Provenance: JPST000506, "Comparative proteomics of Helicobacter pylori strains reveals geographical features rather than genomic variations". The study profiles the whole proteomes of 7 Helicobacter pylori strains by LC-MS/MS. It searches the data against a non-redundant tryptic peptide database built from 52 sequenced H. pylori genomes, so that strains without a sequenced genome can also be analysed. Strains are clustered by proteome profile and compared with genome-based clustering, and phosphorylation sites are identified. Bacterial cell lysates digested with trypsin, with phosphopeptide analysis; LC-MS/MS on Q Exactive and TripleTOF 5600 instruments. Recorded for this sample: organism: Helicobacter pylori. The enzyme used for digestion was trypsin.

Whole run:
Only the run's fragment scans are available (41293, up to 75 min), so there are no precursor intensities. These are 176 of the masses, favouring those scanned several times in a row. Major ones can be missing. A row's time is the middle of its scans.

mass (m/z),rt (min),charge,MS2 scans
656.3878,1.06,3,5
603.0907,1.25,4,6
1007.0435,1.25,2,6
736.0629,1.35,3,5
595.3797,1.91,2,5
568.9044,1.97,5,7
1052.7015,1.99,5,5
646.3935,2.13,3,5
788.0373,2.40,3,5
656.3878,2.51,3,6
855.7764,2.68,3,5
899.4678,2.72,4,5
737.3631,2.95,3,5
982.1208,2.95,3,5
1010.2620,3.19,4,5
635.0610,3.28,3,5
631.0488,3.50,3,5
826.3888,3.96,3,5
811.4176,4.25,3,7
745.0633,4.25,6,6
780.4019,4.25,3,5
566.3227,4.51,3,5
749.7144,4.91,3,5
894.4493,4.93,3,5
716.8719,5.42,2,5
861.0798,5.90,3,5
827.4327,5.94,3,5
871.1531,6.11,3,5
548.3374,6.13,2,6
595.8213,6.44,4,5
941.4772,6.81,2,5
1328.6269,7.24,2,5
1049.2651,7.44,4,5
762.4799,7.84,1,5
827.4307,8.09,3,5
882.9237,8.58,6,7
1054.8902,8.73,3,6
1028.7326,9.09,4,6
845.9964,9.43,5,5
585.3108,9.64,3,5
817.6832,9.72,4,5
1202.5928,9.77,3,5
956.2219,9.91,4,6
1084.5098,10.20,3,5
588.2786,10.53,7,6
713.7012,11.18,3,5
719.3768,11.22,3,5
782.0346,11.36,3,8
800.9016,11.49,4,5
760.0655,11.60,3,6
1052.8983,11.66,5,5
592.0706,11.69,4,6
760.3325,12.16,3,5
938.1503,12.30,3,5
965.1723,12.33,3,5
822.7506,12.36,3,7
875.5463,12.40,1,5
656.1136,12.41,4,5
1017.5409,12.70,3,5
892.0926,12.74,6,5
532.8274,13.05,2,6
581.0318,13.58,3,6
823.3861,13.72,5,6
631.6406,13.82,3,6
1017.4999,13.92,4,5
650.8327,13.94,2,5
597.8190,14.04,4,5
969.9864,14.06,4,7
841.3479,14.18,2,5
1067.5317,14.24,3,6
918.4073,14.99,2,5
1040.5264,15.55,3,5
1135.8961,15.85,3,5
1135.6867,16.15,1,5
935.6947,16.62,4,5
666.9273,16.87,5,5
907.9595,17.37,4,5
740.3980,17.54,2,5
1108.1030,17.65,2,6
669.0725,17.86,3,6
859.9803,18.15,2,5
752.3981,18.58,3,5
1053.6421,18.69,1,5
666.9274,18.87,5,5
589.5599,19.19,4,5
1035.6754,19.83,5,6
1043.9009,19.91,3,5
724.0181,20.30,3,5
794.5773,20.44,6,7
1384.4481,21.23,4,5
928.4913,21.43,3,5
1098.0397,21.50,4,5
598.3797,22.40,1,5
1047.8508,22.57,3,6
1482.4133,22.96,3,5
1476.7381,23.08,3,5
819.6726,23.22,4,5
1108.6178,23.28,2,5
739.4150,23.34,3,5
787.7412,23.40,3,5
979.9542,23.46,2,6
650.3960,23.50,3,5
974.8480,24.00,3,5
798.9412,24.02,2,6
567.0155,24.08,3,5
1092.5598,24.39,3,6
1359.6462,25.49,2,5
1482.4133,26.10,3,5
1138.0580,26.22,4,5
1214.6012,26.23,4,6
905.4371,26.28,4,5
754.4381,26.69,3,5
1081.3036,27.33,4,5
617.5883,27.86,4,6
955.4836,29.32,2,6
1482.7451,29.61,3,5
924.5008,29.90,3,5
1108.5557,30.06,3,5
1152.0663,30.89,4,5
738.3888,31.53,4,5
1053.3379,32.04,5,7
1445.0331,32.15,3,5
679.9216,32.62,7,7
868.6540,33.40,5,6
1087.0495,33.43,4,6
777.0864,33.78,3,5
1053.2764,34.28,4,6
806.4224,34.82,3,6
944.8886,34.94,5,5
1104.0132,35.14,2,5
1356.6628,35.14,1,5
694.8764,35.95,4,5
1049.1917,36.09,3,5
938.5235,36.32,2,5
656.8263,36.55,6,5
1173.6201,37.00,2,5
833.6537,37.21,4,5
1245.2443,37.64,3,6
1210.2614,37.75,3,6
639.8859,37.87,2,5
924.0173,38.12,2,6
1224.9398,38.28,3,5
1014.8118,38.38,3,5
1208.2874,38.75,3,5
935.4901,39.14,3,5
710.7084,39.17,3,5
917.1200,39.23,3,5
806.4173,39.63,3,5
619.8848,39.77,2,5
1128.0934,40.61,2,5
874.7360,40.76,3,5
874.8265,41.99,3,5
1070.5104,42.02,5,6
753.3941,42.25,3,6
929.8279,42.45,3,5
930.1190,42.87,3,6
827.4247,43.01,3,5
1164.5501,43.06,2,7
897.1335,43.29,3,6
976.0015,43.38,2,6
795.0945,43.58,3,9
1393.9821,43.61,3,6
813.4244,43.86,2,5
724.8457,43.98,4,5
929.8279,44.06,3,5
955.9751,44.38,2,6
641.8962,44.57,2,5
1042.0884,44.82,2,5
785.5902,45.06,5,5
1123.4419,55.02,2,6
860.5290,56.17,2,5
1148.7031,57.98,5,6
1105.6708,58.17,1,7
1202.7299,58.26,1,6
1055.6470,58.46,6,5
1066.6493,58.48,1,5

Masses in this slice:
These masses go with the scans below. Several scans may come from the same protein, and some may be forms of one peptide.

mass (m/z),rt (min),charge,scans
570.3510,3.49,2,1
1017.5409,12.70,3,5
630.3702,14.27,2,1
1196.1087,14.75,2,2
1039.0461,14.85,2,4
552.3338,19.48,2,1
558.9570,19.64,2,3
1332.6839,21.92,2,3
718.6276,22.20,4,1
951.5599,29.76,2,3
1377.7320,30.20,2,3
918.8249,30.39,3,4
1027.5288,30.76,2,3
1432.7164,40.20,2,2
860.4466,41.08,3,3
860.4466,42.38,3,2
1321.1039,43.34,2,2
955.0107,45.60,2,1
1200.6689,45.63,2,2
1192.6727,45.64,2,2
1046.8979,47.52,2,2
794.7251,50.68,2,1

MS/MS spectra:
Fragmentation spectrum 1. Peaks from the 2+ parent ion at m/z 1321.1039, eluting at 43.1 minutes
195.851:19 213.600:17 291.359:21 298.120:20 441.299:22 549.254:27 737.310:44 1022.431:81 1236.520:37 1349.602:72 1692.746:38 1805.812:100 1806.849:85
Putative peptide: MGLC[Carbamidomethyl]FQVLDDIIDVTQDEEESGK (probable, 90%)
Annotation: 549.254: y5; 737.310: b6; 1022.431: y9; 1236.520: y11; 1349.602: y12; 1692.746: y15; 1805.812: y16

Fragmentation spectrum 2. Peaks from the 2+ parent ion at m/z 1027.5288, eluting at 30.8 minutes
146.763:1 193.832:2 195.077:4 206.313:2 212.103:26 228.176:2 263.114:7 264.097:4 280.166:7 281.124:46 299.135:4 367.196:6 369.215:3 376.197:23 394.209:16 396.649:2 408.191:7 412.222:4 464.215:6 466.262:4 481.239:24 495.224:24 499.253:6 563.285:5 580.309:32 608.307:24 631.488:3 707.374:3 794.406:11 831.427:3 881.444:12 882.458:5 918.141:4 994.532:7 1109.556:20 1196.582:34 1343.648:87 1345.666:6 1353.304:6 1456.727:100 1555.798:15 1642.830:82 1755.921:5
Putative peptide: NPSISVIFSDLSSVLSC[Carbamidomethyl]TK (confident, 99%)
Annotation: 195.077: b2-NH3; 212.103: b2; 281.124: b3-H2O; 299.135: b3; 394.209: b4-H2O; 408.191: y3; 412.222: b4; 481.239: b5-H2O; 495.224: y4; 499.253: b5; 580.309: b6-H2O; 608.307: y5; 707.374: y6; 794.406: y7; 881.444: y8; 882.458: y8 13C; 994.532: y9; 1109.556: y10; 1196.582: y11; 1343.648: y12; 1456.727: y13; 1555.798: y14; 1642.830: y15; 1755.921: y16

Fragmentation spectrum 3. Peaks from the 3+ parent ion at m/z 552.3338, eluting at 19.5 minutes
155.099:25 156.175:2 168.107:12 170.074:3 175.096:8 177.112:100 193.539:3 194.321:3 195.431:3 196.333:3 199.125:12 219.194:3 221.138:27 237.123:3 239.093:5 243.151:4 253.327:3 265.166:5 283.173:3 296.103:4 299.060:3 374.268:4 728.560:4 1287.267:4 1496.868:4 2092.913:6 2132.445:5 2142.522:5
Putative peptide: unknown

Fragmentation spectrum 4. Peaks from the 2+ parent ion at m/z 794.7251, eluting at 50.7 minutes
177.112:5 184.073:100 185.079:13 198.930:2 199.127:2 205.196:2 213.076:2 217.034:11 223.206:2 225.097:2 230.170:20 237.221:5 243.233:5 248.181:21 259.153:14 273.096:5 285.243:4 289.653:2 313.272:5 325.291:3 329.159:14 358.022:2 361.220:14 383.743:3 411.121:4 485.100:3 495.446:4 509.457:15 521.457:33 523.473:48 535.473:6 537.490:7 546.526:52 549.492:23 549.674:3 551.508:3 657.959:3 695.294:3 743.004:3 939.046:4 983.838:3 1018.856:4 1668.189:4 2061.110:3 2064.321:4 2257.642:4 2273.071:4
Putative peptide: no reliable match

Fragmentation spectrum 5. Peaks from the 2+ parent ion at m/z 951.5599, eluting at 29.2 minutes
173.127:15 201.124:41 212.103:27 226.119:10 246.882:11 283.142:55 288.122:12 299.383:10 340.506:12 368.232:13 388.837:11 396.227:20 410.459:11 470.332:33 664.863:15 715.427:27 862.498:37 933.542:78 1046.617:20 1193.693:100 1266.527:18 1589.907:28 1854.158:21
Putative peptide: SLLPNAIFIAFSGTPLLK (probable, 90%)
Annotation: 173.127: a2; 201.124: b2; 212.103: internal PN; 283.142: internal PNA; 396.227: internal LPNA; 470.332: y4; 715.427: y7; 862.498: y8; 933.542: y9; 1046.617: y10; 1193.693: y11

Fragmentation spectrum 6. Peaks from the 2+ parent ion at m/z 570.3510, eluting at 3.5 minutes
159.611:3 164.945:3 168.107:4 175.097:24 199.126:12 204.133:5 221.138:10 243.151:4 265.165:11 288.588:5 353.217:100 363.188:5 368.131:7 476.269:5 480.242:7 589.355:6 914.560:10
Putative peptide: AYLKIPHLGK (probable, 90%)
Annotation: 204.133: y2; 476.269: b4; 589.355: b5

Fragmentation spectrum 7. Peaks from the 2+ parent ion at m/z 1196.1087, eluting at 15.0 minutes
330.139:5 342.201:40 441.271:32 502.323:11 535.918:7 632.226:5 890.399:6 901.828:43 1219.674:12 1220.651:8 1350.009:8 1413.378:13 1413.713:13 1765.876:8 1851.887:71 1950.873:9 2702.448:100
Putative peptide: VELVVFERIGY[Phospho]EEIQFKGR (possible, 60%)
Annotation: 342.201: b3; 441.271: b4; 1851.887: y14; 1950.873: y15

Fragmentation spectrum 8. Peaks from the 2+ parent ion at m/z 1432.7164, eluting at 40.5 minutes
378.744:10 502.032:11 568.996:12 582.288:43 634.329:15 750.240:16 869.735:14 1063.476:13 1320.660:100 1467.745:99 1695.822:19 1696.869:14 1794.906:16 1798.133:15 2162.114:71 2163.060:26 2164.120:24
Putative peptide: AWGLSSTPGNVVDIFGPSFNAINEMIK (possible, 60%)
Annotation: 582.288: internal PGNVVD; 634.329: y5; 1320.660: y12; 1467.745: y13; 1695.822: y15; 1794.906: y16; 2162.114: y20

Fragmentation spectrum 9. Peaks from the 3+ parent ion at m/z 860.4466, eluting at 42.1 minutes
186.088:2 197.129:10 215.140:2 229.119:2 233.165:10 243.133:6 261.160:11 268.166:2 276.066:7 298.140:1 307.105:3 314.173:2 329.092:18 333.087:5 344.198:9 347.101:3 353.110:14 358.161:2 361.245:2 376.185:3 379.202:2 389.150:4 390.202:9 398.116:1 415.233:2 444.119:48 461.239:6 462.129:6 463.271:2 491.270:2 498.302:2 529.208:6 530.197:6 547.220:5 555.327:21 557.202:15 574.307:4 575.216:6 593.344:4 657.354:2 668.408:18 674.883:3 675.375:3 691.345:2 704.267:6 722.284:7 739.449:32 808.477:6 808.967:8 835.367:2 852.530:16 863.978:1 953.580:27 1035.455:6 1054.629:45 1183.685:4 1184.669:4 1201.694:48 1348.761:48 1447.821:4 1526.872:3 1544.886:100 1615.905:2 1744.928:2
Putative peptide: EGC[Carbamidomethyl]DLFIEAPVFFTTIALGHTIK (confident, 99%)
Annotation: 197.129: internal PV; 215.140: internal TI; 229.119: internal DL; 233.165: internal LF-CO; 243.133: internal IE; 261.160: internal LF; 268.166: internal APV; 276.066: internal C[Carbamidomethyl]D; 298.140: internal EAP; 314.173: internal IEA; 329.092: b3-H2O; 333.087: internal GC[Carbamidomethyl]D; 344.198: internal PVF; 347.101: b3; 361.245: y3; 376.185: internal DLF; 389.150: internal C[Carbamidomethyl]DL; 390.202: internal FIE; 415.233: internal APVF; 444.119: b4-H2O; 461.239: internal FIEA; 462.129: b4; 491.270: internal PVFF; 498.302: y4; 547.220: a5; 555.327: y5; 557.202: b5-H2O; 575.216: b5; 668.408: y6; 674.883: y12²⁺; 675.375: y12²⁺ 13C; 704.267: b6-H2O; 722.284: b6; 739.449: y7; 808.477: y15²⁺; 808.967: y15²⁺ 13C; 835.367: b7; 852.530: y8; 863.978: y16-H2O²⁺; 953.580: y9; 1035.455: b9; 1054.629: y10; 1183.685: y11-H2O; 1184.669: y11-NH3; 1201.694: y11; 1348.761: y12; 1447.821: y13; 1526.872: y14-H2O; 1544.886: y14; 1615.905: y15

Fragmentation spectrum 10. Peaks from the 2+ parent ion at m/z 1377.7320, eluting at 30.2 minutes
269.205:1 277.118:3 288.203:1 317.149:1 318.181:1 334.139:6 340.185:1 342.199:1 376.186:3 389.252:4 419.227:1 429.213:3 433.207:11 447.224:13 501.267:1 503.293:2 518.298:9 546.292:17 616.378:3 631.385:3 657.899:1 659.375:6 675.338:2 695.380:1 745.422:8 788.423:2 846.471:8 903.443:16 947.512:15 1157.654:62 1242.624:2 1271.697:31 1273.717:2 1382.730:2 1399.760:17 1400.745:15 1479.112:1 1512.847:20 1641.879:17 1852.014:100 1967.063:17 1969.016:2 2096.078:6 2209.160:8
Putative peptide: LGFEVLEDPLELQNPITTELNTLR (confident, 99%)
Annotation: 277.118: internal FE; 288.203: y2; 318.181: b3; 334.139: internal GFE; 340.185: internal PLE; 342.199: internal EVL; 376.186: internal FEV; 389.252: y3; 419.227: a4; 429.213: b4-H2O; 433.207: internal GFEV; 447.224: b4; 503.293: y4; 518.298: a5; 546.292: b5; 616.378: y5; 631.385: a6; 659.375: b6; 695.380: internal PLELQN; 745.422: y6; 788.423: b7; 846.471: y7; 903.443: b8; 947.512: y8; 1157.654: y10; 1242.624: b11; 1271.697: y11; 1382.730: y12-NH3; 1399.760: y12; 1400.745: y12 13C; 1512.847: y13; 1641.879: y14; 1852.014: y16; 1967.063: y17; 2096.078: y18; 2209.160: y19

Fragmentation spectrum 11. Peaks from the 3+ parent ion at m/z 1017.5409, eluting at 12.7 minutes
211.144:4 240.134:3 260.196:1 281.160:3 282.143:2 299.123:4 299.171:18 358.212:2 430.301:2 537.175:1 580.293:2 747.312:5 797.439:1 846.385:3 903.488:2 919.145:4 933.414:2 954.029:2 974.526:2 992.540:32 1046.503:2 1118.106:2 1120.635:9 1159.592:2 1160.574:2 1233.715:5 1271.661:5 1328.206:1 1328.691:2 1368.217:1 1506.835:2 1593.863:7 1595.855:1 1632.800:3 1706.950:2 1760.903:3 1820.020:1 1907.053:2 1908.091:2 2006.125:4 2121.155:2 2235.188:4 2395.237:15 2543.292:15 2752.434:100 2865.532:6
Putative peptide: NALPLFC[Carbamidomethyl]NDVSLLSC[Carbamidomethyl]ILKPSQSYGILK (confident, 99%)
Annotation: 211.144: internal LP; 260.196: y2; 281.160: b3-H2O; 282.143: b3-NH3; 299.171: b3; 358.212: internal PLF; 430.301: y4; 537.175: internal FC[Carbamidomethyl]ND; 747.312: internal PLFC[Carbamidomethyl]ND; 797.439: y14²⁺; 954.029: y17²⁺; 974.526: y9-H2O; 992.540: y9; 1118.106: y20²⁺; 1120.635: y10; 1233.715: y11; 1271.661: y22²⁺; 1328.206: y23²⁺; 1328.691: y23²⁺ 13C; 1368.217: y24-NH3²⁺; 1506.835: y13; 1593.863: y14; 1706.950: y15; 1820.020: y16; 1907.053: y17; 2006.125: y18; 2121.155: y19; 2235.188: y20; 2395.237: y21; 2752.434: y24; 2865.532: y25

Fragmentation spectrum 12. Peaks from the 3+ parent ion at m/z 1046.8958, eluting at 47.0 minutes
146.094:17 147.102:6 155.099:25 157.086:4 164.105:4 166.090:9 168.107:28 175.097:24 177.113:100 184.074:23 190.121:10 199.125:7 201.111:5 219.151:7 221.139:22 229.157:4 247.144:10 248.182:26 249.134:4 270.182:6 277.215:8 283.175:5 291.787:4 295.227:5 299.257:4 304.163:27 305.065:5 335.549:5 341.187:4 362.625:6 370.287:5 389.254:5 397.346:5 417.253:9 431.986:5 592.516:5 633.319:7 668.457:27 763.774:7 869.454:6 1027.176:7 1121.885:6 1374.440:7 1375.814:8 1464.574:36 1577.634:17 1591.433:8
Putative peptide: no reliable match

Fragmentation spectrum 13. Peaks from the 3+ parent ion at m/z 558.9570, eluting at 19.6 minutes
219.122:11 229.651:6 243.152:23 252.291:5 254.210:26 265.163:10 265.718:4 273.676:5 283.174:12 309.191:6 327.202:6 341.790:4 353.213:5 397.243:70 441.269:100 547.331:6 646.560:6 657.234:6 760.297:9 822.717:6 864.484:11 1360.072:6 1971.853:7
Putative peptide: unidentified

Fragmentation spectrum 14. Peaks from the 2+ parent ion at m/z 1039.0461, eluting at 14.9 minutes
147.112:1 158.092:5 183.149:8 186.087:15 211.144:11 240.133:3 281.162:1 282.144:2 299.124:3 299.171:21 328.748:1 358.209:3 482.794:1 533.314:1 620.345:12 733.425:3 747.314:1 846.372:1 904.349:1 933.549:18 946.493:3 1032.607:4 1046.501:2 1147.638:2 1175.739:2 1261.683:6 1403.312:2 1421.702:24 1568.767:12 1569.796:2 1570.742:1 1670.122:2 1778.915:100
Against scan 11, this peptide measures about 973.52 Da lighter. The peaks in common include that scan's b3. Shifted by that mass: that scan's y10 to 147.112 (y1 here), y13 to 533.314 (y4 here), y14 to 620.345 (y5 here), y15 to 733.425 (y6 here), y17 to 933.549 (y8 here).
Putative peptide: NALPLFC[Carbamidomethyl]NDVSLLSC[Carbamidomethyl]ILK (probable, 90%); else NALPLFC[Carbamidomethyl]NDVSLLSC[Carbamidomethyl]LLK (unlikely, 10%)
The I/L forms fit the peaks equally well.
Annotation (top candidate): 147.112: y1; 158.092: a2; 183.149: internal LP-CO; 186.087: b2; 211.144: internal LP; 281.162: b3-H2O; 282.144: b3-NH3; 299.171: b3; 358.209: internal PLF; 533.314: y4; 620.345: y5; 733.425: y6; 747.314: internal PLFC[Carbamidomethyl]ND; 933.549: y8; 946.493: y16²⁺; 1032.607: y9; 1147.638: y10; 1261.683: y11; 1421.702: y12; 1568.767: y13; 1569.796: y13 13C; 1778.915: y15

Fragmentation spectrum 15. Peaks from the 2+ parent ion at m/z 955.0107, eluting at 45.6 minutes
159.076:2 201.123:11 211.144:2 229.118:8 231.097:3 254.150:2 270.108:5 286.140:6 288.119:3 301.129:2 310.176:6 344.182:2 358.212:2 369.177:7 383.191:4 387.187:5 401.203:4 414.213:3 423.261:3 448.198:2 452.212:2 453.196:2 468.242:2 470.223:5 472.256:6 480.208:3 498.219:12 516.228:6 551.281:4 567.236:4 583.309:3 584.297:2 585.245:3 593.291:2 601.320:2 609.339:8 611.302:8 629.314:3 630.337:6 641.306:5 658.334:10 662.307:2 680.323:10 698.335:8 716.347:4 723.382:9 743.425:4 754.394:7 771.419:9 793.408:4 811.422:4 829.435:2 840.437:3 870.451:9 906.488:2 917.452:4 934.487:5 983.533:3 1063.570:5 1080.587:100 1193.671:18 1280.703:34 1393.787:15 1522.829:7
Putative peptide: DLGTELSLPLFNWLYK (confident, 99%)
Annotation: 159.076: internal GT; 201.123: a2; 211.144: internal LP; 229.118: b2; 231.097: internal TE; 270.108: internal GTE-H2O; 286.140: b3; 288.119: internal GTE; 301.129: internal NW; 310.176: y2; 344.182: internal TEL; 358.212: internal PLF; 369.177: b4-H2O; 387.187: b4; 401.203: internal LGTE; 414.213: internal NWL; 423.261: y3; 448.198: internal FNW; 472.256: internal PLFN; 498.219: b5-H2O; 516.228: b5; 601.320: a6; 609.339: y4; 611.302: b6-H2O; 629.314: b6; 658.334: internal PLFNW; 698.335: b7-H2O; 716.347: b7; 723.382: y5; 771.419: internal PLFNWL; 811.422: b8-H2O; 829.435: b8; 870.451: y6; 983.533: y7; 1063.570: y8-NH3; 1080.587: y8; 1193.671: y9; 1280.703: y10; 1393.787: y11; 1522.829: y12

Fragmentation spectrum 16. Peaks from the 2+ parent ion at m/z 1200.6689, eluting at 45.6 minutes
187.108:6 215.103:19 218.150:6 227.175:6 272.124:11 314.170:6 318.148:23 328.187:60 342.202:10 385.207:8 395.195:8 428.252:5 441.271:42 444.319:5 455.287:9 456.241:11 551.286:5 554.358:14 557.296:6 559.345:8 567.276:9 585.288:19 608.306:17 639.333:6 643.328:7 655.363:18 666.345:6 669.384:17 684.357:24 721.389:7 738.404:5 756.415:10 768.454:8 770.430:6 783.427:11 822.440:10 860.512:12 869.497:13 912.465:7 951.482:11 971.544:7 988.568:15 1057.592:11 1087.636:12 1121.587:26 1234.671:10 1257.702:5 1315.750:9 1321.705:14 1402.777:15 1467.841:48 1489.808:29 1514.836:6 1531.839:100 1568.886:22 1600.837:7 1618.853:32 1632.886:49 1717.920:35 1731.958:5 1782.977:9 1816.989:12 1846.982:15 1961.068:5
Putative peptide: DVLLLDVTPLSLGIETLGGVM[Oxidation]TK (confident, 99%)
Annotation: 187.108: a2; 215.103: b2; 227.175: internal LL; 328.187: b3; 342.202: internal LLD; 395.195: y3; 441.271: b4; 455.287: internal LLLD; 551.286: y5; 554.358: b5; 608.306: y6; 669.384: b6; 721.389: y7; 768.454: b7; 822.440: y8; 869.497: b8; 951.482: y9; 1057.592: y11-CH4SO; 1121.587: y11; 1234.671: y12; 1257.702: y13-CH4SO; 1321.705: y13; 1467.841: y15-CH4SO; 1531.839: y15; 1568.886: y16-CH4SO; 1632.886: y16; 1731.958: y17; 1782.977: y18-CH4SO; 1846.982: y18

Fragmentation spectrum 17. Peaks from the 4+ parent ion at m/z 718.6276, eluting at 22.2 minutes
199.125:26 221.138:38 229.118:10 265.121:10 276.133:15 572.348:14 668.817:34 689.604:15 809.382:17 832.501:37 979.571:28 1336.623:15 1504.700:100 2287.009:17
Putative peptide: [Carbamidomethyl]-SPYKHTSYSLDPAIFQFLFNLGIR (unlikely, 20%); else SPYKH[Carbamidomethyl]TSYSLDPAIFQFLFNLGIR (unlikely, 10%)
Same sequence; the site is what is uncertain.
Annotation (top candidate): 221.138: y4-NH3²⁺; 229.118: internal LD; 276.133: internal FQ; 572.348: y5; 668.817: b11²⁺; 809.382: b14²⁺; 832.501: y7; 979.571: y8; 1336.623: b11; 1504.700: b13

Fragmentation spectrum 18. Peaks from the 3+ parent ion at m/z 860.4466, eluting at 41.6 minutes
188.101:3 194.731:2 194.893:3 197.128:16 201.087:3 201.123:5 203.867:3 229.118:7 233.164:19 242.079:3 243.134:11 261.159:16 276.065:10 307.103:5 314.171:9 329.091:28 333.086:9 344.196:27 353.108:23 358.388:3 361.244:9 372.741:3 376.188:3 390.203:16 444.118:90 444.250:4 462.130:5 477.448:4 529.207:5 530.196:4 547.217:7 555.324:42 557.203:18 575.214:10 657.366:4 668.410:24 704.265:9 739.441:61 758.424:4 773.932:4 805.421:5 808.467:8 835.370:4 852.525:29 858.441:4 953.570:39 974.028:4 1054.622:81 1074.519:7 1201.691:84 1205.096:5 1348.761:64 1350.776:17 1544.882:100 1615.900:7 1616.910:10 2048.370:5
Same precursor as scan 9. The peaks in common include scan 9's y8, y9, y10, y11, y12, y14, y15 and y15²⁺.
Putative peptide: EGC[Carbamidomethyl]DLFIEAPVFFTTIALGHTIK (confident, 99%)
Annotation: 197.128: internal PV; 201.087: internal EA; 201.123: internal DL-CO; 229.118: internal DL; 233.164: internal LF-CO; 243.134: internal IE; 261.159: internal LF; 276.065: internal C[Carbamidomethyl]D; 314.171: internal IEA; 329.091: b3-H2O; 333.086: internal GC[Carbamidomethyl]D; 344.196: internal PVF; 361.244: y3; 376.188: internal DLF; 390.203: internal FIE; 444.118: b4-H2O; 462.130: b4; 547.217: a5; 555.324: y5; 557.203: b5-H2O; 575.214: b5; 668.410: y6; 704.265: b6-H2O; 739.441: y7; 808.467: y15²⁺; 835.370: b7; 852.525: y8; 953.570: y9; 1054.622: y10; 1201.691: y11; 1348.761: y12; 1544.882: y14; 1615.900: y15; 1616.910: y15 13C

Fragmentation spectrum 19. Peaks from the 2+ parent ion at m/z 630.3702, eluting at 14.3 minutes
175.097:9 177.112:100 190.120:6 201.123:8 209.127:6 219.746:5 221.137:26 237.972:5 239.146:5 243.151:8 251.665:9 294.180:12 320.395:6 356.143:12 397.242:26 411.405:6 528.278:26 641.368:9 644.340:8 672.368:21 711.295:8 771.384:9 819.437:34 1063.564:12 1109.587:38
Putative peptide: unidentified

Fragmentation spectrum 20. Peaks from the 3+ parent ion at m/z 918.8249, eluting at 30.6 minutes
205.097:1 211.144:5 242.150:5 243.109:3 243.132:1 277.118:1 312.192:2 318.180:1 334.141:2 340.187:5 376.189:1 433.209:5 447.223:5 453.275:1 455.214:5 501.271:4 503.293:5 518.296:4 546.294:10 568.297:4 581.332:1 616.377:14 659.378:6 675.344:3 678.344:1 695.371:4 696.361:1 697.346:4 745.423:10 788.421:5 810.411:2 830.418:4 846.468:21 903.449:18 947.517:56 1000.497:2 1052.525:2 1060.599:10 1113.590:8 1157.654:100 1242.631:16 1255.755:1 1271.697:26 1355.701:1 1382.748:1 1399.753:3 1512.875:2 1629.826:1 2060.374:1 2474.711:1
The same neutral mass as scan 10, at another charge and at about the same time. Shared peaks include that scan's y4, y5, y6, y7, y8, y10, y11 and y12.
Putative peptide: LGFEVLEDPLELQNPITTELNTLR (confident, 99%)
Annotation: 205.097: internal GF; 211.144: internal PL; 242.150: internal LQ; 243.109: internal QN; 243.132: internal LE; 277.118: internal FE; 312.192: internal PIT; 318.180: b3; 334.141: internal GFE; 340.187: internal PLE; 376.189: internal FEV; 433.209: internal GFEV; 447.223: b4; 453.275: internal PLEL; 455.214: internal LEDP; 503.293: y4; 518.296: a5; 546.294: b5; 581.332: internal PLELQ; 616.377: y5; 659.378: b6; 695.371: internal PLELQN; 745.423: y6; 788.421: b7; 846.468: y7; 903.449: b8; 947.517: y8; 1000.497: b9; 1060.599: y9; 1113.590: b10; 1157.654: y10; 1242.631: b11; 1271.697: y11; 1355.701: b12; 1382.748: y12-NH3; 1399.753: y12

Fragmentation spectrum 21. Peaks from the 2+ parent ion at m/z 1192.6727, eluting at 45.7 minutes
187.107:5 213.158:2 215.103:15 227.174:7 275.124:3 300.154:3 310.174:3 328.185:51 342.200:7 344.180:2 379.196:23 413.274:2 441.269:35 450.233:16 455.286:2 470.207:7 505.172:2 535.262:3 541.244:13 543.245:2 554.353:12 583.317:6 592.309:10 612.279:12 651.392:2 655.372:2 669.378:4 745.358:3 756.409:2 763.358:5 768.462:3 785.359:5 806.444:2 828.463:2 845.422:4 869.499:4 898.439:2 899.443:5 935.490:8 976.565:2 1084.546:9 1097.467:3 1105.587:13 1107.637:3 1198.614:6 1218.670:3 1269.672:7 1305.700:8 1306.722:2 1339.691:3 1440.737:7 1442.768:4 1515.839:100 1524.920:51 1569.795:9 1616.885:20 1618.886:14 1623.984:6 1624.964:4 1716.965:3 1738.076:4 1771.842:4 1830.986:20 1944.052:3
Against scan 16, the neutral mass is about 15.99 Da lighter. Shared peaks include scan 16's b2, b3, b4, b5, b6 and b8. Moved by the same mass: scan 16's y3 to 379.196, y6 to 592.309, y8 to 806.444, y9 to 935.490, y11 to 1105.587.
Putative peptide: DVLLLDVTPLSLGIETLGGVMTK (confident, 99%)
Annotation: 187.107: a2; 213.158: internal VL; 215.103: b2; 227.174: internal LL; 300.154: internal GIE; 310.174: b3-H2O; 328.185: b3; 342.200: internal LLD; 344.180: internal IET; 379.196: y3; 413.274: a4; 441.269: b4; 455.286: internal LLLD; 554.353: b5; 592.309: y6; 669.378: b6; 806.444: y8; 869.499: b8; 935.490: y9; 1105.587: y11; 1218.670: y12; 1305.700: y13; 1306.722: y13 13C; 1515.839: y15; 1616.885: y16; 1830.986: y18; 1944.052: y19

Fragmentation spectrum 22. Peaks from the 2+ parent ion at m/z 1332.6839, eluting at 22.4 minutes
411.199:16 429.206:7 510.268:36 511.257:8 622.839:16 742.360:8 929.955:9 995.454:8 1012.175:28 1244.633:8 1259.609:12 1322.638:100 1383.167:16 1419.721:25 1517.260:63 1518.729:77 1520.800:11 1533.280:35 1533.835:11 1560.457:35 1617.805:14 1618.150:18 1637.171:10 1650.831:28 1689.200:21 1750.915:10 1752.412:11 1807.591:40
Putative peptide: no reliable match

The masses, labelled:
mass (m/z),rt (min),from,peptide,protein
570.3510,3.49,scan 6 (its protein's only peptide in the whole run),AYLKIPHLGK,Outer membrane beta-barrel protein (A0A3N5D746) (rests on one peptide)
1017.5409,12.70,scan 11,NALPLFC[Carbamidomethyl]NDVSLLSC[Carbamidomethyl]ILKPSQSYGILK,HAD-IA family hydrolase (A0A7K1P1K4)
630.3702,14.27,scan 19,unknown,-
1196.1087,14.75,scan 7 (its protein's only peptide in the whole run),VELVVFERIGY[Phospho]EEIQFKGR (uncertain),"nadD, if the peptide is right (rests on one peptide)"
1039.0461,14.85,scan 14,NALPLFC[Carbamidomethyl]NDVSLLSC[Carbamidomethyl]ILK,HAD-IA family hydrolase (A0A7K1P1K4)
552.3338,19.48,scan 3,unknown,-
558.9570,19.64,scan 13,unknown,-
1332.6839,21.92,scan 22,unknown,-
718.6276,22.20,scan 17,[Carbamidomethyl]-SPYKHTSYSLDPAIFQFLFNLGIR (only a guess),"Outer membrane protein (A0ABD4B4A8), if the peptide is right"
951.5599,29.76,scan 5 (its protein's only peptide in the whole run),SLLPNAIFIAFSGTPLLK,Type I restriction enzyme endonuclease subunit (A0A7K1NZC9) (rests on one peptide)
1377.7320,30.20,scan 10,LGFEVLEDPLELQNPITTELNTLR,pheT
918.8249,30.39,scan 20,LGFEVLEDPLELQNPITTELNTLR,pheT
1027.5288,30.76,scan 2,NPSISVIFSDLSSVLSC[Carbamidomethyl]TK,a variant or close relative of Protein hydE (A0A1Q9J9Z3)
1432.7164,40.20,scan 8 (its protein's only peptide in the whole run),AWGLSSTPGNVVDIFGPSFNAINEMIK (uncertain),"SabA family sialic acid-binding adhesin (A0AAW9KWM8), if the peptide is right (rests on one peptide)"
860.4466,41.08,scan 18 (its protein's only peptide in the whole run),EGC[Carbamidomethyl]DLFIEAPVFFTTIALGHTIK,dnaJ (rests on one peptide)
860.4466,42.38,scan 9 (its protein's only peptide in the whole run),EGC[Carbamidomethyl]DLFIEAPVFFTTIALGHTIK,dnaJ (rests on one peptide)
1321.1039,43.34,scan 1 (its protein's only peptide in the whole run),MGLC[Carbamidomethyl]FQVLDDIIDVTQDEEESGK,Polyprenyl synthetase family protein (A0A7K1P0C9) (rests on one peptide)
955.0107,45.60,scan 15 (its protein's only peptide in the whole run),DLGTELSLPLFNWLYK,Sodium:calcium antiporter (A0AAW8XC22) (rests on one peptide)
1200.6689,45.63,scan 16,DVLLLDVTPLSLGIETLGGVM[Oxidation]TK,dnaK
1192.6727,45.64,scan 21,DVLLLDVTPLSLGIETLGGVMTK,dnaK
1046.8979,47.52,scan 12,unknown,-
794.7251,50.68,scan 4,unknown,-

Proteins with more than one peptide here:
- Scans 11 and 14: 2 peptides of HAD-IA family hydrolase (F7218_05760, A0A7K1P1K4). These scans cover residues 537-563 of its 592 residues.